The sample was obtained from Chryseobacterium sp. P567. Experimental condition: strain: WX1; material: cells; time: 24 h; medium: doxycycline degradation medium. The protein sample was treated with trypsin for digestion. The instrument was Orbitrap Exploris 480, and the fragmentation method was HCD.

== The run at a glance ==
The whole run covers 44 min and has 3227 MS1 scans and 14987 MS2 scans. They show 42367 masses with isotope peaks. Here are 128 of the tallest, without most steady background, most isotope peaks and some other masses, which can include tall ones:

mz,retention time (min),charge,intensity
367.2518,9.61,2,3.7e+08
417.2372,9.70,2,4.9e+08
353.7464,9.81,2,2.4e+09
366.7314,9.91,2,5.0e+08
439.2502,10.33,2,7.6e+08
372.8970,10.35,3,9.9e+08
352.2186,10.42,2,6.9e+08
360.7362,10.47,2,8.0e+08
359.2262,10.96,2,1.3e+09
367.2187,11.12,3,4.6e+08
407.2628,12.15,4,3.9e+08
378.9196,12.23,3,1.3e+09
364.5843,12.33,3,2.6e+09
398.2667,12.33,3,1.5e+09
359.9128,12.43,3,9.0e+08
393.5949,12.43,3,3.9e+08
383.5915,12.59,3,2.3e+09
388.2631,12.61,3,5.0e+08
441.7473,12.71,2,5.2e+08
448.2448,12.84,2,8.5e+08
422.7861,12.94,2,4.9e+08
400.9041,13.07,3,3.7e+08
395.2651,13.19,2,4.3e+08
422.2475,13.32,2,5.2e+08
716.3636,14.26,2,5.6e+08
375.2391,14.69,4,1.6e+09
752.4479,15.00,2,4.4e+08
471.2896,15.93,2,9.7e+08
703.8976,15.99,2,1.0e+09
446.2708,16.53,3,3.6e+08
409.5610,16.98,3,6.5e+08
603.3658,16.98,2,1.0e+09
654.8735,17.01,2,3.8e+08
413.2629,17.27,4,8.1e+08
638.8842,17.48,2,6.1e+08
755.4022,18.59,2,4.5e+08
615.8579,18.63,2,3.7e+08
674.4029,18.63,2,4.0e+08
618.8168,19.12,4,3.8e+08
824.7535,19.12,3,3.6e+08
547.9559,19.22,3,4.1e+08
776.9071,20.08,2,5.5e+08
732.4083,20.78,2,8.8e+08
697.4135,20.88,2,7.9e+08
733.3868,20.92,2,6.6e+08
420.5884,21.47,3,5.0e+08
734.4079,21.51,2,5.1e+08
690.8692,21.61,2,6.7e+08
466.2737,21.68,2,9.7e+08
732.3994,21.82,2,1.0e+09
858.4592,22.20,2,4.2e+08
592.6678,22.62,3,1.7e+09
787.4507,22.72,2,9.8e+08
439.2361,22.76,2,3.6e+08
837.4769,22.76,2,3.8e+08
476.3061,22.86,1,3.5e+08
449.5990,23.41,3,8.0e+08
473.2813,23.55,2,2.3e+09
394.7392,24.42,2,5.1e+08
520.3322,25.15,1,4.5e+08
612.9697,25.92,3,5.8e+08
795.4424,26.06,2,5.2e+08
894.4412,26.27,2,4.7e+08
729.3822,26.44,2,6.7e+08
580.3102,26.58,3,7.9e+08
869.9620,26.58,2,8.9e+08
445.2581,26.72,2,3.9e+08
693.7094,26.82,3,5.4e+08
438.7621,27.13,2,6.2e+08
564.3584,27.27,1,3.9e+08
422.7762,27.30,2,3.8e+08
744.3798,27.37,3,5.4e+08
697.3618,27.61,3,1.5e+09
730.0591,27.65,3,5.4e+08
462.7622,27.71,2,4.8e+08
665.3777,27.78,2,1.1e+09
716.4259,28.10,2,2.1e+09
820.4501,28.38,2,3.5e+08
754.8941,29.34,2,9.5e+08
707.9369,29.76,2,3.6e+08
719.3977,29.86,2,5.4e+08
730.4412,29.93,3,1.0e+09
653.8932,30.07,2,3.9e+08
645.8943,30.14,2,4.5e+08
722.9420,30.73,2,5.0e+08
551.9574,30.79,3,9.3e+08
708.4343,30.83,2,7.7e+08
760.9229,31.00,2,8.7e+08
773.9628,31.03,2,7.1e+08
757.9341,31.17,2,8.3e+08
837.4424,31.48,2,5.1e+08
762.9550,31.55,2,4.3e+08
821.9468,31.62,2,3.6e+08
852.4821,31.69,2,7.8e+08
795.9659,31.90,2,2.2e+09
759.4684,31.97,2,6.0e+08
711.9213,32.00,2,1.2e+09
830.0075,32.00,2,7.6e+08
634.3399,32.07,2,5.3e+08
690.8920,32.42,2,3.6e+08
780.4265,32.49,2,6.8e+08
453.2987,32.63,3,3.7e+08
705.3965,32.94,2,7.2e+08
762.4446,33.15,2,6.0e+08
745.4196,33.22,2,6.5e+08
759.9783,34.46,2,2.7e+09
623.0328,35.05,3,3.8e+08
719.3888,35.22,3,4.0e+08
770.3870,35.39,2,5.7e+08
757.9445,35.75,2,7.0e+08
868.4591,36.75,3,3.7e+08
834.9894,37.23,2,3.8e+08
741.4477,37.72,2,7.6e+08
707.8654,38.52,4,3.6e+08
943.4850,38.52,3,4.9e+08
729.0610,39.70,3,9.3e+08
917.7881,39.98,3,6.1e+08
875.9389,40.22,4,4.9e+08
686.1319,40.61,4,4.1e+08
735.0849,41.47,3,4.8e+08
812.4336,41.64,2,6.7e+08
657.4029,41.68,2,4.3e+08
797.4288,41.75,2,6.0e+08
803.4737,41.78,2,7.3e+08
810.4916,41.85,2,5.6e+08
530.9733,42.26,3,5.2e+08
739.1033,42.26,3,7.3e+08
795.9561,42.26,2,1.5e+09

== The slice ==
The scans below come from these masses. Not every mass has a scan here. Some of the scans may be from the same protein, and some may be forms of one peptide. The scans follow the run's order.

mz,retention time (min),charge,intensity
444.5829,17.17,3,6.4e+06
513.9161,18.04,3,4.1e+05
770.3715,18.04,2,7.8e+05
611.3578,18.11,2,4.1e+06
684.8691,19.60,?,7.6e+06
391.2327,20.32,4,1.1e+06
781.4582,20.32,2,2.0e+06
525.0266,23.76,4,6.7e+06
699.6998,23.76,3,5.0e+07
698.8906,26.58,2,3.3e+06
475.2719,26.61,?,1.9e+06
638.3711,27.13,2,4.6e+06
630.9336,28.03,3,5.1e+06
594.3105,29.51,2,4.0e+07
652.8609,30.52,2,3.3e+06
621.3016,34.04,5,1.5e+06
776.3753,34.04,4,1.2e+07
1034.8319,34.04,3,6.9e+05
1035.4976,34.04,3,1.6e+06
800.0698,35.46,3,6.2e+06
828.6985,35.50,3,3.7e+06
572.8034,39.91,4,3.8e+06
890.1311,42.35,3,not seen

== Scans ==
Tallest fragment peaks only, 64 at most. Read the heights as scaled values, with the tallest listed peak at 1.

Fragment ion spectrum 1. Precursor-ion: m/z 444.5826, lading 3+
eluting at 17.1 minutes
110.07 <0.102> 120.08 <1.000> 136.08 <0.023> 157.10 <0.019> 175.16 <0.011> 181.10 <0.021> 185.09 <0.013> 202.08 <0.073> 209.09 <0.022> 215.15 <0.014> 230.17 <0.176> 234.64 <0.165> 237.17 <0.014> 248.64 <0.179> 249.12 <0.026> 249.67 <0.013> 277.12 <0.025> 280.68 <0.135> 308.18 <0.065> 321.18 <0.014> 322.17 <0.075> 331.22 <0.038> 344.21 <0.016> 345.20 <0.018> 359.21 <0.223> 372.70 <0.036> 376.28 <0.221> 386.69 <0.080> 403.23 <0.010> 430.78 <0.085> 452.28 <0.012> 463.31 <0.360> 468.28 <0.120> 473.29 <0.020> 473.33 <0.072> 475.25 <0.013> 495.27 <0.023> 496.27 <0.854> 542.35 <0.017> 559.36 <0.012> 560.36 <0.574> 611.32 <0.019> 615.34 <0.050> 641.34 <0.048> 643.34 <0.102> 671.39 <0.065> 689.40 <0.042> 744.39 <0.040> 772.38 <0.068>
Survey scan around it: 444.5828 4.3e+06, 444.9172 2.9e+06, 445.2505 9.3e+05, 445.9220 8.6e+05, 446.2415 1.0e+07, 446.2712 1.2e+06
Peak annotations:
- 376.28: y_1
- 463.31: y_2
- 560.36: y_3
- 280.68: y_3++
- 689.40: y_4
- 359.21: b_1
- 496.27: b_2
- 248.64: b_2++
- 643.34: b_3
- 322.17: b_3++
- 772.38: b_4
- 386.69: b_4++
- 542.35: y_3-H2O
- 671.39: y_4-H2O
- 331.22: a_1
- 468.28: a_2
- 615.34: a_3
- 744.39: a_4
- 157.10: int(PS-CO)
- 185.09: int(PS)
- 249.12: int(FE-CO)
- 277.12: int(FE)
- 110.07: imm. H
- 120.08: imm. F
- 230.17: whole tag
Putative IDs: {"(tmt)-EHFEPSK(tmt)": "confident"}
From: Luciferase-like monooxygenase (EU348_05950, A0A411DK86, Chryseobacterium indologenes)

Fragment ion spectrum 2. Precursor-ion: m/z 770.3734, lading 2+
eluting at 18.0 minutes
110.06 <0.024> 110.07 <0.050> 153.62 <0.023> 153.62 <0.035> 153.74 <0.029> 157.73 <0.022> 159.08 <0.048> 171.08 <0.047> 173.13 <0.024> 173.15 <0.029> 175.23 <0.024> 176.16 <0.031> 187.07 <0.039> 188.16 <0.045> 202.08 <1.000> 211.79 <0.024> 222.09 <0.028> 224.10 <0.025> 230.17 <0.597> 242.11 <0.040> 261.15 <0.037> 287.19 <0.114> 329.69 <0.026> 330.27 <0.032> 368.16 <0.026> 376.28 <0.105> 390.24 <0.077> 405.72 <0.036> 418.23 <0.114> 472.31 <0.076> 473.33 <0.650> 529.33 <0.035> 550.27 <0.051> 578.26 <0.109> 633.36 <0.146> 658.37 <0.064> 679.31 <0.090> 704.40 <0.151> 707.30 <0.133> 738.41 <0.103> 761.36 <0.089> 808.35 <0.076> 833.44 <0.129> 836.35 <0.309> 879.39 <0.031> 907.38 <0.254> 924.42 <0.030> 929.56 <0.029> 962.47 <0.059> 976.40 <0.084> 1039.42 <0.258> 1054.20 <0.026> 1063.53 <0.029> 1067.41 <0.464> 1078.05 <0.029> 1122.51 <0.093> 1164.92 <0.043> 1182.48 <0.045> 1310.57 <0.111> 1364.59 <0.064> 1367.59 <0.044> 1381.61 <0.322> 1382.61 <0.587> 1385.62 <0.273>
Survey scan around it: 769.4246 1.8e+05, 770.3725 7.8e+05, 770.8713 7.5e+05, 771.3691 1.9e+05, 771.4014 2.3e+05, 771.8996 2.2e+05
Peak annotations:
- 376.28: y_1
- 473.33: y_2
- 633.36: y_3
- 704.40: y_4
- 833.44: y_5
- 962.47: y_6
- 1122.51: y_7
- 287.19: b_1
- 418.23: b_2
- 578.26: b_3
- 707.30: b_4
- 836.35: b_5
- 907.38: b_6
- 1067.41: b_7
- 390.24: a_2
- 550.27: a_3
- 679.31: a_4
- 808.35: a_5
- 879.39: a_6
- 1039.42: a_7
- 761.36: p-H2O++
- 230.17: whole tag
Putative IDs: {"(tmt)-GMC(cam)EEAC(cam)PK(tmt)": "confident"}
From: NADH-quinone oxidoreductase subunit I (nuoI, A0A1Z3W833, Chryseobacterium indologenes)

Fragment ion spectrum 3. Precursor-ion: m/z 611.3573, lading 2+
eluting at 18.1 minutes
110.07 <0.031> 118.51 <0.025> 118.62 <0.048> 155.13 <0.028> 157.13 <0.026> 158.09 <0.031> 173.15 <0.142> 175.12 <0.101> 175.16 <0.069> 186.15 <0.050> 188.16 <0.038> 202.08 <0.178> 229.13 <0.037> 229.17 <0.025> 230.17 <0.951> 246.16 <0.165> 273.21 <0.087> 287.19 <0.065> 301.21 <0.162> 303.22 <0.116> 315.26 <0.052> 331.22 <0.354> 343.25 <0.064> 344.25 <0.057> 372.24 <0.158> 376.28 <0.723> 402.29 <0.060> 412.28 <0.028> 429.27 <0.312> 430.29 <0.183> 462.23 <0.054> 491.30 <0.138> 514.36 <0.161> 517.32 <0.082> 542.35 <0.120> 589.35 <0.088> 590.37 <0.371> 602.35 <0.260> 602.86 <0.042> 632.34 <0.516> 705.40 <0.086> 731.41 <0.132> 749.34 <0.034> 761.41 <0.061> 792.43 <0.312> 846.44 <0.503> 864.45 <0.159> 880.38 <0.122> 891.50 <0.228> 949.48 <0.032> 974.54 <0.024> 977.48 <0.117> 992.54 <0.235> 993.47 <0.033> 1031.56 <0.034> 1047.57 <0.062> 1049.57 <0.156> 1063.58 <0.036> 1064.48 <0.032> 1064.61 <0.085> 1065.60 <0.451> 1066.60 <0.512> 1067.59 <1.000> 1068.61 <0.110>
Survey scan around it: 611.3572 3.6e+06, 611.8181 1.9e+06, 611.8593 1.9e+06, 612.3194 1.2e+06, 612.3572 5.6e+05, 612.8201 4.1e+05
Peak annotations:
- 376.28: y_1
- 491.30: y_2
- 590.37: y_3
- 705.40: y_4
- 792.43: y_5
- 891.50: y_6
- 331.22: b_1
- 430.29: b_2
- 517.32: b_3
- 632.34: b_4
- 731.41: b_5
- 846.44: b_6
- 412.28: b_2-H2O
- 303.22: a_1
- 402.29: a_2
- 602.35: p-H2O++
- 230.17: whole tag
Putative IDs: {"(tmt)-TVSDVDK(tmt)": "confident"}
From: 3-hydroxyacyl-CoA dehydrogenase (AOB46_11055, A0A0N0ZUM3, Chryseobacterium indologenes)

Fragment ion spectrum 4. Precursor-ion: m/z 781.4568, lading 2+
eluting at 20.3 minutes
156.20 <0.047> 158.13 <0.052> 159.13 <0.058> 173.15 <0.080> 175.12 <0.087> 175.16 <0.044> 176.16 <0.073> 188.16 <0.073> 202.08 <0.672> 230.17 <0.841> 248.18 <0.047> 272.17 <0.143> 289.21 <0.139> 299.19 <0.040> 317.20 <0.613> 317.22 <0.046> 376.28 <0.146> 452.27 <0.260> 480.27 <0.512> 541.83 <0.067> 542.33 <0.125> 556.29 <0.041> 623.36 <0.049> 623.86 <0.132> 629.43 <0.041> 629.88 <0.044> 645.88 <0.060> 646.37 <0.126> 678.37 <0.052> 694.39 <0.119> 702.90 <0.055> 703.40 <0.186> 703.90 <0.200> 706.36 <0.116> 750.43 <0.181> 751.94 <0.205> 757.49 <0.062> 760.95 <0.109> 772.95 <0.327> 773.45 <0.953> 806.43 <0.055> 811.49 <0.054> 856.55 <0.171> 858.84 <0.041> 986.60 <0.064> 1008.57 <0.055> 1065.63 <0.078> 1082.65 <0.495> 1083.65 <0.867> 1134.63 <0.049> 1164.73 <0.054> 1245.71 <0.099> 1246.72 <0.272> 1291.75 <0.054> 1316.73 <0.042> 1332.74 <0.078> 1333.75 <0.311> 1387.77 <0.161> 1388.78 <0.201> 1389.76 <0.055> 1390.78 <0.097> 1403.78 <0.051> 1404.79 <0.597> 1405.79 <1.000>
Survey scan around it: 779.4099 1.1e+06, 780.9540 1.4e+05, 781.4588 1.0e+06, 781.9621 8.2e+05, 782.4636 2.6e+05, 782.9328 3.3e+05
Peak annotations:
- 175.12: y_1
- 272.17: y_2
- 629.43: y_3
- 757.49: y_4
- 856.55: y_5
- 1082.65: y_7
- 541.83: y_7++
- 1245.71: y_8
- 623.36: y_8++
- 317.20: b_1
- 480.27: b_2
- 706.36: b_4
- 645.88: b_7++
- 1065.63: y_7-NH3
- 289.21: a_1
- 452.27: a_2
- 678.37: a_4
- 772.95: p-NH3++
- 811.49: int(PEVQK(tmt))
- 230.17: whole tag
Putative IDs: {"(tmt)-SYPEVQK(tmt)PR": "confident"}
From: NADH-quinone oxidoreductase subunit I (nuoI, A0A1Z3W833, Chryseobacterium indologenes)

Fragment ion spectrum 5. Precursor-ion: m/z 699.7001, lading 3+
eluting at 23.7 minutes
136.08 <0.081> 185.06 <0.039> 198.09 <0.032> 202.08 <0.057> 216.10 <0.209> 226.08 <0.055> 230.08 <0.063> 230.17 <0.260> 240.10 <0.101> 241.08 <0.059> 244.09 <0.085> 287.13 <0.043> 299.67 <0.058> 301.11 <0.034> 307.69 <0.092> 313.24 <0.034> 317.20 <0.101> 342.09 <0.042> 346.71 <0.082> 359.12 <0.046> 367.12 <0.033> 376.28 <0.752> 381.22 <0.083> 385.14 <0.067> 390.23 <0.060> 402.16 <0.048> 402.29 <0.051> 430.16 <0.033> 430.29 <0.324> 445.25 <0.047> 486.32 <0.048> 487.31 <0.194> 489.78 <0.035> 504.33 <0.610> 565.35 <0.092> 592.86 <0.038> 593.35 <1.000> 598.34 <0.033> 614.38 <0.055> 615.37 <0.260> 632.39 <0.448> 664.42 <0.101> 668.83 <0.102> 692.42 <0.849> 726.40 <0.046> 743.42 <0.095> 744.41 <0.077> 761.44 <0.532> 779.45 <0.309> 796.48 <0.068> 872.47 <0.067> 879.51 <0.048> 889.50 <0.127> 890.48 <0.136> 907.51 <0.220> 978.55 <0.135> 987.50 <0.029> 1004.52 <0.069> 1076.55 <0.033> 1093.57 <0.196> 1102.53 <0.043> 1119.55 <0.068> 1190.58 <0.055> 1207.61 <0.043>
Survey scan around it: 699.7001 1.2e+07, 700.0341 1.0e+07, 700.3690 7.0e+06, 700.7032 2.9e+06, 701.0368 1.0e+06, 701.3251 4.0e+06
Peak annotations:
- 376.28: y_1
- 504.33: y_2
- 632.39: y_3
- 761.44: y_4
- 381.22: y_4++
- 890.48: y_5
- 1004.52: y_6
- 1119.55: y_7
- 1190.58: y_8
- 317.20: b_1
- 430.29: b_2
- 593.35: b_3
- 692.42: b_4
- 779.45: b_5
- 907.51: b_6
- 978.55: b_7
- 1093.57: b_8
- 1207.61: b_9
- 486.32: y_2-H2O
- 487.31: y_2-NH3
- 614.38: y_3-H2O
- 615.37: y_3-NH3
- 743.42: y_4-H2O
- 744.41: y_4-NH3
- 872.47: y_5-H2O
- 987.50: y_6-NH3
- 1102.53: y_7-NH3
- 889.50: b_6-H2O
- 1076.55: b_8-NH3
- 402.29: a_2
- 565.35: a_3
- 664.42: a_4
- 879.51: a_6
- 198.09: int(SQ-H2O)
- 216.10: int(SQ)
- 226.08: int(NE-H2O)
- 230.08: int(DN)
- 244.09: int(NE)
- 287.13: int(SQA)
- 301.11: int(ADN)
- 359.12: int(DNE)
- 402.16: int(SQAD)
- 430.16: int(ADNE)
- 136.08: imm. Y
- 230.17: whole tag
Putative IDs: {"(tmt)-SLYVSQADNEEQQK(tmt)": "confident"}
From: Alpha/beta hydrolase (EU348_07120, A0A411DL30, Chryseobacterium indologenes)

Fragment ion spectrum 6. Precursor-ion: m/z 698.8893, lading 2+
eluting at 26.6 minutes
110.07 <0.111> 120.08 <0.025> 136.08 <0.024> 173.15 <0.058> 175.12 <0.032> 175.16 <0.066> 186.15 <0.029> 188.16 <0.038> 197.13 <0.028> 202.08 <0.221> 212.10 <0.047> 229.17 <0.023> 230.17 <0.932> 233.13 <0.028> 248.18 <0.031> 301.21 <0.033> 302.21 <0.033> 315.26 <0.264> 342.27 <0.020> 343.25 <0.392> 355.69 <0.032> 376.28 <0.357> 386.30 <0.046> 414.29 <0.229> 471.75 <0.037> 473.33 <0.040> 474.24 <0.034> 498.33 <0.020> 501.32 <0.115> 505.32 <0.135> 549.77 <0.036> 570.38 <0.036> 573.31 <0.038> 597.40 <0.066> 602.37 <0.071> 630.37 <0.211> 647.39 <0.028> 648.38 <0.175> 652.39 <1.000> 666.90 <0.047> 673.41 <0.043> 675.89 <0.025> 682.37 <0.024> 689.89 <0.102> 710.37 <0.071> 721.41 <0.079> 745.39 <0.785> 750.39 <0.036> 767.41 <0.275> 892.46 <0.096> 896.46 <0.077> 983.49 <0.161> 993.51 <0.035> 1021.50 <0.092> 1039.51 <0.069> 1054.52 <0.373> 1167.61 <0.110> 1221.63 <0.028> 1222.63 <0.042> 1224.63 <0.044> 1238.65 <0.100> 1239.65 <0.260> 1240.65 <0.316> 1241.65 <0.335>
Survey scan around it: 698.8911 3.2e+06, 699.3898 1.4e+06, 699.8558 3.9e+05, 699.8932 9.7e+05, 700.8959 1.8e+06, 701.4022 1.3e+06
Peak annotations:
- 376.28: y_1
- 505.32: y_2
- 652.39: y_3
- 767.41: y_4
- 896.46: y_5
- 983.49: y_6
- 1054.52: y_7
- 343.25: b_1
- 414.29: b_2
- 501.32: b_3
- 630.37: b_4
- 745.39: b_5
- 892.46: b_6
- 1021.50: b_7
- 750.39: y_4-NH3
- 315.26: a_1
- 386.30: a_2
- 473.33: a_3
- 602.37: a_4
- 993.51: a_7
- 689.89: p-H2O++
- 120.08: imm. F
- 230.17: whole tag
Putative IDs: {"(tmt)-IASEN(deam)FEK(tmt)": "confident"}
From: a variant or close relative of 3-hydroxyacyl-CoA dehydrogenase (AOB46_11055, A0A0N0ZUM3, Chryseobacterium indologenes)

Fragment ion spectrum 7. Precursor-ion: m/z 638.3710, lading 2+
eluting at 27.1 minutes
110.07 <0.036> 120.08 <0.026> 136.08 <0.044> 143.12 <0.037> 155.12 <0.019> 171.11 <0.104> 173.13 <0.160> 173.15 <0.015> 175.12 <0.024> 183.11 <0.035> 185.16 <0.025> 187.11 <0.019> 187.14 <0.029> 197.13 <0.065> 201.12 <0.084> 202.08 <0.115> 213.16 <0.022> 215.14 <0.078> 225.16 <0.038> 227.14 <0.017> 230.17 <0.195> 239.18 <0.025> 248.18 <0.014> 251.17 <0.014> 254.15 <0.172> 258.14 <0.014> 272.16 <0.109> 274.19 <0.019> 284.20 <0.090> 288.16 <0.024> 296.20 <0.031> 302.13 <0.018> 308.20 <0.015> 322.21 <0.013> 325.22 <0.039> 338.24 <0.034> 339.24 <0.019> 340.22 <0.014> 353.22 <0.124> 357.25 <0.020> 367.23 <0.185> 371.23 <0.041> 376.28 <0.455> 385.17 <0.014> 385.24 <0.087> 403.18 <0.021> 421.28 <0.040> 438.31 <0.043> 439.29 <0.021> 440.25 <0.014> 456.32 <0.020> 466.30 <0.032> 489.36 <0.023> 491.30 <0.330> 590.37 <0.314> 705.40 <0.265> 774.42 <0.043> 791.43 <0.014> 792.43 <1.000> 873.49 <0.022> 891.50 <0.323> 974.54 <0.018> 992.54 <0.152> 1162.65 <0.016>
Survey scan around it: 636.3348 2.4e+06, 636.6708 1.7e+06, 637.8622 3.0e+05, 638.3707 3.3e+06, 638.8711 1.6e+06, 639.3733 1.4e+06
Relative to scan 3, this peptide measures about 54.03 Da heavier. Recurring here: that scan's y_1, y_2, y_3, y_4, y_5 and y_6. Moved by the same mass: that scan's b_1 to 385.24 (b_4 here).
Peak annotations:
- 376.28: y_1
- 491.30: y_2
- 590.37: y_3
- 705.40: y_4
- 792.43: y_5
- 891.50: y_6
- 992.54: y_7
- 1162.65: y_9
- 171.11: b_2
- 284.20: b_3
- 385.24: b_4
- 774.42: y_5-H2O
- 873.49: y_6-H2O
- 974.54: y_7-H2O
- 367.23: b_4-H2O
- 466.30: b_5-H2O
- 143.12: a_2
- 357.25: a_4
- 173.13: int(TV-CO)
- 183.11: int(TV-H2O)
- 187.11: int(VS)
- 187.14: int(LT-CO)
- 197.13: int(LT-H2O)
- 201.12: int(TV)
- 215.14: int(LT)
- 254.15: int(GLT-H2O)
- 272.16: int(GLT)
- 288.16: int(TVS)
- 302.13: int(VSD)
- 371.23: int(GLTV)
- 403.18: int(TVSD)
- 230.17: whole tag
Putative IDs: {"LGLTVSDVDK(tmt)": "confident"}
From: 3-hydroxyacyl-CoA dehydrogenase (AOB46_11055, A0A0N0ZUM3, Chryseobacterium indologenes)

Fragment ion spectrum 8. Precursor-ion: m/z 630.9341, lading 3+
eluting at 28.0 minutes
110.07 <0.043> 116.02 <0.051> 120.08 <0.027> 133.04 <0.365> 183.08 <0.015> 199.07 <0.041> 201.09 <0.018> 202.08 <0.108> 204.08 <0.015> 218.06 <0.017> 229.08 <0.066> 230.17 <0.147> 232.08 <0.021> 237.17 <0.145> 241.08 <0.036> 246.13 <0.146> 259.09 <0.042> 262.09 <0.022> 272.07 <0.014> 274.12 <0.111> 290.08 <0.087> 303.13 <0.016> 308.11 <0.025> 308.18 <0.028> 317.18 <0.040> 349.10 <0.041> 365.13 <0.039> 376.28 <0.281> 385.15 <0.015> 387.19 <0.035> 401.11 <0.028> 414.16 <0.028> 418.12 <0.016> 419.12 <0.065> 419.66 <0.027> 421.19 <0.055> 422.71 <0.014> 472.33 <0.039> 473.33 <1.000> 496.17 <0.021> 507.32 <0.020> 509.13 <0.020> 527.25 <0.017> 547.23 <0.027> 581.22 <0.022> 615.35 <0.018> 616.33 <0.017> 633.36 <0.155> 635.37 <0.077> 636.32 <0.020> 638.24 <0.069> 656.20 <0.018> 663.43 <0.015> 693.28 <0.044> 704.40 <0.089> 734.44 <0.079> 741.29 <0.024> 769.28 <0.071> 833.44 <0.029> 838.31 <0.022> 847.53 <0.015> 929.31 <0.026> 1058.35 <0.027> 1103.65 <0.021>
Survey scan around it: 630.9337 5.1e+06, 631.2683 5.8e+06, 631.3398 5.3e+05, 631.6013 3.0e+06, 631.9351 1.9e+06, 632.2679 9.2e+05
Relative to scan 2, the neutral mass is about 351.05 Da heavier. Shared peaks include scan 2's y_1, y_2, y_3, y_4 and y_5. Shifted by that mass: that scan's b_1 to 638.24 (b_5 here), b_2 to 769.28 (b_6 here), b_3 to 929.31 (b_7 here), b_4 to 1058.35 (b_8 here).
Peak annotations:
- 376.28: y_1
- 473.33: y_2
- 237.17: y_2++
- 633.36: y_3
- 317.18: y_3++
- 704.40: y_4
- 833.44: y_5
- 274.12: b_2
- 421.19: b_3
- 581.22: b_4
- 638.24: b_5
- 769.28: b_6
- 929.31: b_7
- 1058.35: b_8
- 615.35: y_3-H2O
- 616.33: y_3-NH3
- 133.04: a_1
- 246.13: a_2
- 741.29: a_6
- 183.08: int(EA-H2O)
- 201.09: int(EA)
- 204.08: int(AC(cam)-CO)
- 218.06: int(C(cam)G)
- 232.08: int(AC(cam))
- 241.08: int(EE-H2O)
- 259.09: int(EE)
- 262.09: int(C(cam)E-CO)
- 272.07: int(C(cam)E-H2O)
- 290.08: int(C(cam)E)
- 308.11: int(FC(cam))
- 349.10: int(C(cam)GM)
- 365.13: int(FC(cam)G)
- 401.11: int(C(cam)EE-H2O)
- 419.12: int(C(cam)EE)
- 496.17: int(FC(cam)GM)
- 509.13: int(C(cam)GMC(cam))
- 120.08: imm. F
- 230.17: whole tag
Putative IDs: {"C(cam)IFC(cam)GMC(cam)EEAC(cam)PK(tmt)": "confident"}
From: NADH-quinone oxidoreductase subunit I (nuoI, A0A1Z3W833, Chryseobacterium indologenes)

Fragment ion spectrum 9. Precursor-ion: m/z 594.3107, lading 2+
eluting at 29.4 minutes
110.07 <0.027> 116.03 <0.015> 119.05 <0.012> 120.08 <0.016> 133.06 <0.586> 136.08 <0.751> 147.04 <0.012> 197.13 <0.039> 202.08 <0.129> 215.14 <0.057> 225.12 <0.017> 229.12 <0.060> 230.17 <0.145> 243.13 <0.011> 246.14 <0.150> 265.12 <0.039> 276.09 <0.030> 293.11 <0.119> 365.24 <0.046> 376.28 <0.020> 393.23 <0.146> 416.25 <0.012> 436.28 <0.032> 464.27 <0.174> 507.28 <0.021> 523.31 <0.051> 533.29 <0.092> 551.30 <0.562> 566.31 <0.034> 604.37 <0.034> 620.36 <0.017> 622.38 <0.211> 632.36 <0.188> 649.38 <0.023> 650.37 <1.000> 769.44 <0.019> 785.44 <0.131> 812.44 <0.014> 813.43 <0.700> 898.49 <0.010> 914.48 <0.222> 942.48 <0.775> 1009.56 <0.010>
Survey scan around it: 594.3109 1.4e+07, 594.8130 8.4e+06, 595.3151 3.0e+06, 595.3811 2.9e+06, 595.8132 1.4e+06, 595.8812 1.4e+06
Peak annotations:
- 133.06: y_1
- 246.14: y_2
- 393.23: b_1
- 464.27: b_2
- 551.30: b_3
- 650.37: b_4
- 813.43: b_5
- 942.48: b_6
- 116.03: y_1-NH3
- 229.12: y_2-NH3
- 533.29: b_3-H2O
- 632.36: b_4-H2O
- 365.24: a_1
- 436.28: a_2
- 523.31: a_3
- 622.38: a_4
- 785.44: a_5
- 914.48: a_6
- 215.14: int(EI-CO)
- 225.12: int(EI-H2O)
- 243.13: int(EI)
- 265.12: int(YE-CO)
- 293.11: int(YE)
- 136.08: imm. Y
- 230.17: whole tag
Putative IDs: {"(tmt)-YASVYEIN": "confident"}
From: NADH-quinone oxidoreductase subunit I (nuoI, A0A1Z3W833, Chryseobacterium indologenes)

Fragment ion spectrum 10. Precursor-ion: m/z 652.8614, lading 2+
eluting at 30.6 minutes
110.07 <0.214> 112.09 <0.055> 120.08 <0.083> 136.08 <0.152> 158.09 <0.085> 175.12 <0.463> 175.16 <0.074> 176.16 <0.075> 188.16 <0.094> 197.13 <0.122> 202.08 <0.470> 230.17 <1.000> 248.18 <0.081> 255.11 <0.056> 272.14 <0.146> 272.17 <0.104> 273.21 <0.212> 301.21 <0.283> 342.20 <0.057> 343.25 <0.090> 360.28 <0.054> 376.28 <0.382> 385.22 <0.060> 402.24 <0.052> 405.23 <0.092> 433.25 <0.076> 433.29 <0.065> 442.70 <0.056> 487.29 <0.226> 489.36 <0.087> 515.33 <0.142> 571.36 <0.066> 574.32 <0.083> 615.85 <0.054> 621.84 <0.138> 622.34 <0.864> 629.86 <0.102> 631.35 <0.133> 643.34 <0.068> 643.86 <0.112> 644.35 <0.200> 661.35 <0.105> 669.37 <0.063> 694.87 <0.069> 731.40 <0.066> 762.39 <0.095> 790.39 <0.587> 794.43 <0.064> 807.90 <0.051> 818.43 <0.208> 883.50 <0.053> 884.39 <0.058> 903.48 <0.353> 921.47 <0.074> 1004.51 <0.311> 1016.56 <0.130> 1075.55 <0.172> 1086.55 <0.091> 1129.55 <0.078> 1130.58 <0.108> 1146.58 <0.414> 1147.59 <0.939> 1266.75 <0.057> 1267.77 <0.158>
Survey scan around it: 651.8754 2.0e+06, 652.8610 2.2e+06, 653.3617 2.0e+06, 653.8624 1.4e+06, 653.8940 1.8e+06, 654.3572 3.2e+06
Peak annotations:
- 175.12: y_1
- 402.24: y_3
- 515.33: y_4
- 731.40: y_6
- 818.43: y_7
- 1004.51: y_8
- 301.21: b_1
- 487.29: b_2
- 574.32: b_3
- 661.35: b_4
- 790.39: b_5
- 903.48: b_6
- 1016.56: b_7
- 158.09: y_1-NH3
- 272.14: y_2-NH3
- 385.22: y_3-NH3
- 643.34: b_4-H2O
- 273.21: a_1
- 762.39: a_5
- 643.86: p-H2O++
- 644.35: p-NH3++
- 112.09: imm. R-NH3
- 230.17: whole tag
Putative IDs: {"(tmt)-AWSSEILNR": "confident"}
From: TonB-dependent receptor (EU348_17185, A0A411DR24, Chryseobacterium indologenes)

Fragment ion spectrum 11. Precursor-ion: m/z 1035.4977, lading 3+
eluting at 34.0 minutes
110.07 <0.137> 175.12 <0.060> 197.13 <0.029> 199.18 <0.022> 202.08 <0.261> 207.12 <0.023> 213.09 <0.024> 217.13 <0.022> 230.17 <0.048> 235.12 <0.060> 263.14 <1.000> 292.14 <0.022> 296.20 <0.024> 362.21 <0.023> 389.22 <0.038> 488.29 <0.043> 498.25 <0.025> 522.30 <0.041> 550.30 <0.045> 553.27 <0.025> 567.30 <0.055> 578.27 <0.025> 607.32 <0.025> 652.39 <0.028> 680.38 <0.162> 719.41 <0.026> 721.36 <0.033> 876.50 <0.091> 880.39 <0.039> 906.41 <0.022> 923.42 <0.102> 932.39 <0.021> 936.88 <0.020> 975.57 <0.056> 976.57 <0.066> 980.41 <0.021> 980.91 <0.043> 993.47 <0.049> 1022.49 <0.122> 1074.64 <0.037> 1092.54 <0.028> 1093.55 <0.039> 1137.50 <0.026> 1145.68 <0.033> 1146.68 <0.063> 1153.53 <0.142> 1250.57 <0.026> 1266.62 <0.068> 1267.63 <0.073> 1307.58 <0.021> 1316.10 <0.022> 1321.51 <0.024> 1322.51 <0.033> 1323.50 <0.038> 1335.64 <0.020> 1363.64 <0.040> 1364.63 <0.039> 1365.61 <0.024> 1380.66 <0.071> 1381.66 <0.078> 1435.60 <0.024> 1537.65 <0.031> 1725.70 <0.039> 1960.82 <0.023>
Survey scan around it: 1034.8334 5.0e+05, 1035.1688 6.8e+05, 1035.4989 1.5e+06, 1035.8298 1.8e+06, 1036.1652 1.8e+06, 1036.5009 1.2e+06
Peak annotations:
- 175.12: y_1
- 498.25: y_4
- 1321.51: y_12
- 567.30: b_3
- 680.38: b_4
- 876.50: b_6
- 975.57: b_7
- 1074.64: b_8
- 1145.68: b_9
- 652.39: a_4
- 110.07: imm. H
- 230.17: whole tag
- 976.57: b_7 13C
- 1146.68: b_9 13C
- 1322.51: y_12 13C
Putative IDs: {"(tmt)-YSSIPVVVAPHGMTLGGGC(cam)EMTMHADR selected as M+2": "fairly confident"}
From: 3-hydroxyacyl-CoA dehydrogenase (AOB46_11055, A0A0N0ZUM3, Chryseobacterium indologenes)

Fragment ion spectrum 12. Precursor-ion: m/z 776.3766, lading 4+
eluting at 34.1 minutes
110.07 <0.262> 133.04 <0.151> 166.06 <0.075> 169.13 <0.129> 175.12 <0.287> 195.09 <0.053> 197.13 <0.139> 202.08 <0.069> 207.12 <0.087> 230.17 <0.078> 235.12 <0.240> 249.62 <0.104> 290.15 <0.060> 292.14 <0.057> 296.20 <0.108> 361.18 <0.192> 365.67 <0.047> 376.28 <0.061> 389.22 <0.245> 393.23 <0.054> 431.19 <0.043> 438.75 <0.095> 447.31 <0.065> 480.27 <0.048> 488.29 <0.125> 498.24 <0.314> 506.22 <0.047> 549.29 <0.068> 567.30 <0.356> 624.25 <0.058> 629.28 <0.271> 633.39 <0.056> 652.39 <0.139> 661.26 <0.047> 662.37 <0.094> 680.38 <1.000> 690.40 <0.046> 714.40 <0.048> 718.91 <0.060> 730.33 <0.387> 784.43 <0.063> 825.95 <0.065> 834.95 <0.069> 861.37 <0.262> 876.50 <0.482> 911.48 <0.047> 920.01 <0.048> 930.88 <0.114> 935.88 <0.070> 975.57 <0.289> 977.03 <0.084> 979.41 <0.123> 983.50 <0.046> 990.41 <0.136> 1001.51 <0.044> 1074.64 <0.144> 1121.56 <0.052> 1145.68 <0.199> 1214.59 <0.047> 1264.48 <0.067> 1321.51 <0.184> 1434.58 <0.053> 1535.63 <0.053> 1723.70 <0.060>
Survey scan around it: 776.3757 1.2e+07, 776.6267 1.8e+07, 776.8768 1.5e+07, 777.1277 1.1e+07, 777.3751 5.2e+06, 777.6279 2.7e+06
Peak annotations:
- 175.12: y_1
- 290.15: y_2
- 361.18: y_3
- 498.24: y_4
- 249.62: y_4++
- 629.28: y_5
- 730.33: y_6
- 365.67: y_6++
- 861.37: y_7
- 431.19: y_7++
- 990.41: y_8
- 1264.48: y_11
- 1321.51: y_12
- 661.26: y_12++
- 1434.58: y_13
- 1535.63: y_14
- 1723.70: y_16
- 930.88: y_17++
- 979.41: y_18++
- 393.23: b_1
- 480.27: b_2
- 567.30: b_3
- 680.38: b_4
- 876.50: b_6
- 975.57: b_7
- 1074.64: b_8
- 1145.68: b_9
- 690.40: b_11++
- 718.91: b_12++
- 784.43: b_13++
- 834.95: b_14++
- 920.01: b_16++
- 977.03: b_18++
- 1121.56: b_20++
- 549.29: b_3-H2O
- 662.37: b_4-H2O
- 825.95: b_14-H2O++
- 652.39: a_4
- 169.13: int(PV-CO)
- 195.09: int(HG)
- 197.13: int(PV)
- 207.12: int(PH-CO)
- 235.12: int(PH)
- 292.14: int(PHG)
- 296.20: int(PVV)
- 110.07: imm. H
- 133.04: imm. C(cam)
- 230.17: whole tag
Putative IDs: {"(tmt)-YSSIPVVVAPHGMTLGGGC(cam)EMTMHADR": "confident"}
From: 3-hydroxyacyl-CoA dehydrogenase (AOB46_11055, A0A0N0ZUM3, Chryseobacterium indologenes)

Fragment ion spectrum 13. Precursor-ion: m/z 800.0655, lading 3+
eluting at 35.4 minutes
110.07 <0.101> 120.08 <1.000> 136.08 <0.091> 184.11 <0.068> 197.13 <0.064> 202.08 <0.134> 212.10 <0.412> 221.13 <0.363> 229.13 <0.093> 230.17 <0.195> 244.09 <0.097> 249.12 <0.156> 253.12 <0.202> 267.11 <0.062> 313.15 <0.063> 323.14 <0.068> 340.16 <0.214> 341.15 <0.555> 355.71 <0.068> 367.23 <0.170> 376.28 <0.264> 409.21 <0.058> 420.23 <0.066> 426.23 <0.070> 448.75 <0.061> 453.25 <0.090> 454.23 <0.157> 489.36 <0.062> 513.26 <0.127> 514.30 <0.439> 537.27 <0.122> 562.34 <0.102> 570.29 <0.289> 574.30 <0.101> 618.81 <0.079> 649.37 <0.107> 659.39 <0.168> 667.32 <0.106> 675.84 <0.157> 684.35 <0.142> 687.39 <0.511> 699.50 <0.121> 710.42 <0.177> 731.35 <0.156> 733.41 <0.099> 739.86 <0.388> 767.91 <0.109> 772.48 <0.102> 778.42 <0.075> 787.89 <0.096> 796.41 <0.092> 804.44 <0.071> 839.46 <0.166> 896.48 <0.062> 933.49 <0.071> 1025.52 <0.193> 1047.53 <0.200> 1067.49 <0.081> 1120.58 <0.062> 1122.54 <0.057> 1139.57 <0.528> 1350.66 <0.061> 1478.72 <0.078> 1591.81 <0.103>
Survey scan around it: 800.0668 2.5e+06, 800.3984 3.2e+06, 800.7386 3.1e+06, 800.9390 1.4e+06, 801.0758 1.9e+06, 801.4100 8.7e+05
Peak annotations:
- 253.12: y_2
- 367.23: b_1
- 514.30: b_2
- 710.42: b_4
- 355.71: b_4++
- 839.46: b_5
- 420.23: b_5++
- 896.48: b_6
- 448.75: b_6++
- 1025.52: b_7
- 513.26: b_7++
- 1139.57: b_8
- 570.29: b_8++
- 618.81: b_9++
- 1350.66: b_10
- 675.84: b_10++
- 1478.72: b_11
- 739.86: b_11++
- 1591.81: b_12
- 796.41: b_12++
- 1122.54: b_8-NH3
- 667.32: b_10-NH3++
- 731.35: b_11-NH3++
- 787.89: b_12-NH3++
- 184.11: int(NP-CO)
- 197.13: int(PV)
- 212.10: int(NP)
- 221.13: int(TF-CO)
- 244.09: int(EN)
- 249.12: int(TF)
- 323.14: int(ENP-H2O)
- 340.16: int(PNQ)
- 341.15: int(ENP)
- 453.25: int(PNQL)
- 454.23: int(LPNE)
- 110.07: imm. H
- 120.08: imm. F
- 230.17: whole tag
Putative IDs: {"(tmt)-HFPVEGENPNQLPNEITFS": "confident"}
From: TPM domain-containing protein (EU348_13975, A0A411DPE4, Chryseobacterium indologenes)

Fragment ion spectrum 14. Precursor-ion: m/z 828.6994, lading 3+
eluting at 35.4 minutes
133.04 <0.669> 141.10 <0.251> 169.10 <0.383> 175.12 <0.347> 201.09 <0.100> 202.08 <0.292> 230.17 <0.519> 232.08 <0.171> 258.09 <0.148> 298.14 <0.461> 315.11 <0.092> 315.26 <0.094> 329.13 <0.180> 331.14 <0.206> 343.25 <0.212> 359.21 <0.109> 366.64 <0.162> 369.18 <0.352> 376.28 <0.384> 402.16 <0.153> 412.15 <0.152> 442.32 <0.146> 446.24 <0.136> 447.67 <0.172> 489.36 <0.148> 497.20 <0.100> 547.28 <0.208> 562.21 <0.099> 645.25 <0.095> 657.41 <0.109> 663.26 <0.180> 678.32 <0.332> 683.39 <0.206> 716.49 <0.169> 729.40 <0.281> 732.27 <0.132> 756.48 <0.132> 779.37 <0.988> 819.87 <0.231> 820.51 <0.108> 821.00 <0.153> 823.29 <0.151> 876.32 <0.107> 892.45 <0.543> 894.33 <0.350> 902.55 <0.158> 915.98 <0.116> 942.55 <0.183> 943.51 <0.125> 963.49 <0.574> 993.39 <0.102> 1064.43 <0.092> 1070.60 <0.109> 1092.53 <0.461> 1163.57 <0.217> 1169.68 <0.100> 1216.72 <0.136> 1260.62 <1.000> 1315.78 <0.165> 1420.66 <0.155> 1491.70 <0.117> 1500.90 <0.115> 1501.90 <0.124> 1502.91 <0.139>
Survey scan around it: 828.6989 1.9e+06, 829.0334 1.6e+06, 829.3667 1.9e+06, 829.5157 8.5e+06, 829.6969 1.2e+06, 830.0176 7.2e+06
Peak annotations:
- 175.12: y_1
- 446.24: y_4
- 547.28: y_5
- 678.32: y_6
- 779.37: y_7
- 892.45: y_8
- 963.49: y_9
- 1092.53: y_10
- 1163.57: y_11
- 1260.62: y_12
- 1420.66: y_13
- 1491.70: y_14
- 663.26: b_6
- 823.29: b_7
- 894.33: b_8
- 993.39: b_9
- 1064.43: b_10
- 315.11: b_3-H2O
- 645.25: b_6-H2O
- 876.32: b_8-H2O
- 133.04: a_1
- 141.10: int(PA-CO)
- 169.10: int(PA)
- 201.09: int(AE)
- 232.08: int(AC(cam))
- 258.09: int(C(cam)P)
- 298.14: int(PAE)
- 329.13: int(AC(cam)P)
- 331.14: int(C(cam)GL)
- 369.18: int(PAEA)
Putative IDs: {"C(cam)TAC(cam)GLC(cam)AVAC(cam)PAEAITMTAAER": "confident"}
From: NADH-quinone oxidoreductase subunit I (nuoI, A0A1Z3W833, Chryseobacterium indologenes)

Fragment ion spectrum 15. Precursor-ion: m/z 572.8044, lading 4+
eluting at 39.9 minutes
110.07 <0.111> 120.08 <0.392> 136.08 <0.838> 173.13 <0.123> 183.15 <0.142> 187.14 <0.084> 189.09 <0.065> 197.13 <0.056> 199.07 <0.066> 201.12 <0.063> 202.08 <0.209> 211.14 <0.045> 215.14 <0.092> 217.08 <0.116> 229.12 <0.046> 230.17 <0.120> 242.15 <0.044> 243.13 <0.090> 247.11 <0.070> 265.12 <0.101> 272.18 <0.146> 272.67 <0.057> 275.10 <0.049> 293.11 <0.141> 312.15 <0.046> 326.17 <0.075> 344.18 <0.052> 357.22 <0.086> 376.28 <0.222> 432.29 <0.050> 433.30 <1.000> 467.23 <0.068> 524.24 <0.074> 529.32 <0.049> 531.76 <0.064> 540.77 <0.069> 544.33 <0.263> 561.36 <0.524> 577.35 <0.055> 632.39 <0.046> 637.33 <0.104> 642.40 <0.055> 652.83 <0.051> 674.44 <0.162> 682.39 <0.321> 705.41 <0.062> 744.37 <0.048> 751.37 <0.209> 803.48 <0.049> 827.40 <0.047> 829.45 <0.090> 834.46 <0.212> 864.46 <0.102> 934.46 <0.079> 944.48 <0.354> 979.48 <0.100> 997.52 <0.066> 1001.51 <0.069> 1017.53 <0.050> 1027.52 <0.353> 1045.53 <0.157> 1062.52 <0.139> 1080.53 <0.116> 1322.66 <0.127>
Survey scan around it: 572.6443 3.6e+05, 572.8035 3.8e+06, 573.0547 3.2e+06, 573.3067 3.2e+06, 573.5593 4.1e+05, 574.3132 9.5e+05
Peak annotations:
- 376.28: y_1
- 433.30: y_2
- 561.36: y_3
- 674.44: y_4
- 803.48: y_5
- 217.08: b_2
- 467.23: b_4
- 524.24: b_5
- 637.33: b_6
- 751.37: b_7
- 864.46: b_8
- 979.48: b_9
- 1080.53: b_10
- 540.77: b_10++
- 1322.66: b_12
- 544.33: y_3-NH3
- 272.67: y_3-NH3++
- 199.07: b_2-H2O
- 312.15: b_3-H2O
- 1062.52: b_10-H2O
- 531.76: b_10-H2O++
- 652.83: b_12-H2O++
- 189.09: a_2
- 187.14: int(TL-CO)
- 197.13: int(TL-H2O)
- 201.12: int(LD-CO)
- 215.14: int(TL)
- 229.12: int(LD)
- 242.15: int(LQ)
- 243.13: int(EI)
- 265.12: int(EY-CO)
- 275.10: int(EY-H2O)
- 293.11: int(EY)
- 326.17: int(TLE-H2O)
- 344.18: int(TLE)
- 110.07: imm. H
- 136.08: imm. Y
- 230.17: whole tag
Putative IDs: {"SEIHGLNLDTLEYELQGK(tmt)": "confident"}
From: 3-hydroxyacyl-CoA dehydrogenase (AOB46_11055, A0A0N0ZUM3, Chryseobacterium indologenes)

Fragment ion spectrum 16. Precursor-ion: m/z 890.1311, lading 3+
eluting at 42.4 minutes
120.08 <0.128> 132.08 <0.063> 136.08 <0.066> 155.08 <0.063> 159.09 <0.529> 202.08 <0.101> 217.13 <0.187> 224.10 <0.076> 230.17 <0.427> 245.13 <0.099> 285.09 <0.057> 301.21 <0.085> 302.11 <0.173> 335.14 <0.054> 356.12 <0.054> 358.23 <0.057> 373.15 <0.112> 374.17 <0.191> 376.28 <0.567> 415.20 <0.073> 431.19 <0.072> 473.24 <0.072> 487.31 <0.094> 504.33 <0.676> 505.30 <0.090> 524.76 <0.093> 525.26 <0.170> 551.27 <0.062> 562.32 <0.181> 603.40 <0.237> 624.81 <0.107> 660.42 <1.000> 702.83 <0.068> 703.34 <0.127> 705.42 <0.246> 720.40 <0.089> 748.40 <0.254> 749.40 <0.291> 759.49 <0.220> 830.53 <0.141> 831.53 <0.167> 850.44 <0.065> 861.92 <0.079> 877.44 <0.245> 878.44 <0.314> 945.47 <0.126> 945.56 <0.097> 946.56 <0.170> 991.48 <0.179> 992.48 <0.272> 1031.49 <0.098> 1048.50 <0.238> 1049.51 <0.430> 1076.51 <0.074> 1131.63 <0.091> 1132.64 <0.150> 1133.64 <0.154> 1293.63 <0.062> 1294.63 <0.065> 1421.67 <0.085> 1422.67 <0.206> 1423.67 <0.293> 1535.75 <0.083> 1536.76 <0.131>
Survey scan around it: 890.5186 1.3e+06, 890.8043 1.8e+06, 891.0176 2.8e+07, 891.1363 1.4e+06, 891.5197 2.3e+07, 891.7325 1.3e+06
Peak annotations:
- 376.28: y_1
- 504.33: y_2
- 603.40: y_3
- 660.42: y_4
- 759.49: y_5
- 830.53: y_6
- 945.56: y_7
- 1131.63: y_8
- 301.21: b_1
- 358.23: b_2
- 505.30: b_3
- 562.32: b_4
- 748.40: b_5
- 877.44: b_6
- 991.48: b_7
- 1048.50: b_8
- 1421.67: b_11
- 487.31: y_2-NH3
- 720.40: a_5
- 155.08: int(GP)
- 217.13: int(PF-CO)
- 245.13: int(PF)
- 302.11: int(WD)
- 373.15: int(GWE)
- 374.17: int(PFE)
- 415.20: int(IWD)
- 431.19: int(GPFE)
- 120.08: imm. F
- 159.09: imm. W
- 230.17: whole tag
- 749.40: b_5 13C
- 831.53: y_6 13C
- 878.44: b_6 13C
- 946.56: y_7 13C
- 992.48: b_7 13C
- 1049.51: b_8 13C
- 1132.64: y_8 13C
- 1133.64: y_8 13C2
- 1422.67: b_11 13C
- 1423.67: b_11 13C2
Putative IDs: {"(tmt)-AGFGWENGPFEIWDAVGVQK(tmt) selected as M+3": "confident"}
From: 3-hydroxyacyl-CoA dehydrogenase (AOB46_11055, A0A0N0ZUM3, Chryseobacterium indologenes)

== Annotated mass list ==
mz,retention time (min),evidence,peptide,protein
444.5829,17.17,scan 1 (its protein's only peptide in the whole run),(tmt)-EHFEPSK(tmt),Luciferase-like monooxygenase (A0A411DK86) (rests on one peptide)
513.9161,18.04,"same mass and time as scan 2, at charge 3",(tmt)-GMC(cam)EEAC(cam)PK(tmt),nuoI
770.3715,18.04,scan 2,(tmt)-GMC(cam)EEAC(cam)PK(tmt),nuoI
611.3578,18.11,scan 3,(tmt)-TVSDVDK(tmt),3-hydroxyacyl-CoA dehydrogenase (A0A0N0ZUM3)
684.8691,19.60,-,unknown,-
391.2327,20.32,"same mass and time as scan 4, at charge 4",(tmt)-SYPEVQK(tmt)PR,nuoI
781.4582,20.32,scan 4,(tmt)-SYPEVQK(tmt)PR,nuoI
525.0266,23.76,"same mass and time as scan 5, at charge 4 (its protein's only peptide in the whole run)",(tmt)-SLYVSQADNEEQQK(tmt),Alpha/beta hydrolase (A0A411DL30) (rests on one peptide)
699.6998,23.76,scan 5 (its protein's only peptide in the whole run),(tmt)-SLYVSQADNEEQQK(tmt),Alpha/beta hydrolase (A0A411DL30) (rests on one peptide)
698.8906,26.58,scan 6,(tmt)-IASEN(deam)FEK(tmt),a variant or close relative of 3-hydroxyacyl-CoA dehydrogenase (A0A0N0ZUM3)
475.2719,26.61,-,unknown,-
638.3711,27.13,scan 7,LGLTVSDVDK(tmt),3-hydroxyacyl-CoA dehydrogenase (A0A0N0ZUM3)
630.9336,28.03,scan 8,C(cam)IFC(cam)GMC(cam)EEAC(cam)PK(tmt),nuoI
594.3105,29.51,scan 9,(tmt)-YASVYEIN,nuoI
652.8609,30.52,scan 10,(tmt)-AWSSEILNR,TonB-dependent receptor (A0A411DR24)
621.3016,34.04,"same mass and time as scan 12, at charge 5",(tmt)-YSSIPVVVAPHGMTLGGGC(cam)EMTMHADR,3-hydroxyacyl-CoA dehydrogenase (A0A0N0ZUM3)
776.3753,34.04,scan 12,(tmt)-YSSIPVVVAPHGMTLGGGC(cam)EMTMHADR,3-hydroxyacyl-CoA dehydrogenase (A0A0N0ZUM3)
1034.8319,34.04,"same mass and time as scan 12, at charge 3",(tmt)-YSSIPVVVAPHGMTLGGGC(cam)EMTMHADR,3-hydroxyacyl-CoA dehydrogenase (A0A0N0ZUM3)
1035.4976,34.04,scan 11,(tmt)-YSSIPVVVAPHGMTLGGGC(cam)EMTMHADR selected as M+2,3-hydroxyacyl-CoA dehydrogenase (A0A0N0ZUM3)
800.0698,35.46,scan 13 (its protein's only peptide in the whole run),(tmt)-HFPVEGENPNQLPNEITFS,TPM domain-containing protein (A0A411DPE4) (rests on one peptide)
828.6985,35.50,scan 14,C(cam)TAC(cam)GLC(cam)AVAC(cam)PAEAITMTAAER,nuoI
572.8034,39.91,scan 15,SEIHGLNLDTLEYELQGK(tmt),3-hydroxyacyl-CoA dehydrogenase (A0A0N0ZUM3)
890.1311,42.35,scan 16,(tmt)-AGFGWENGPFEIWDAVGVQK(tmt) selected as M+3,3-hydroxyacyl-CoA dehydrogenase (A0A0N0ZUM3)

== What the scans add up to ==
- Scans 2, 4, 8, 9 and 14: 5 peptides of NADH-quinone oxidoreductase subunit I (nuoI, A0A1Z3W833, Chryseobacterium indologenes). These scans cover residues 50-58, 78-100, 113-120 and 124-136 of its 185 residues.
- Scans 3, 6, 7, 11, 12, 15 and 16: 6 peptides of 3-hydroxyacyl-CoA dehydrogenase (AOB46_11055, A0A0N0ZUM3, Chryseobacterium indologenes) or of its close relatives.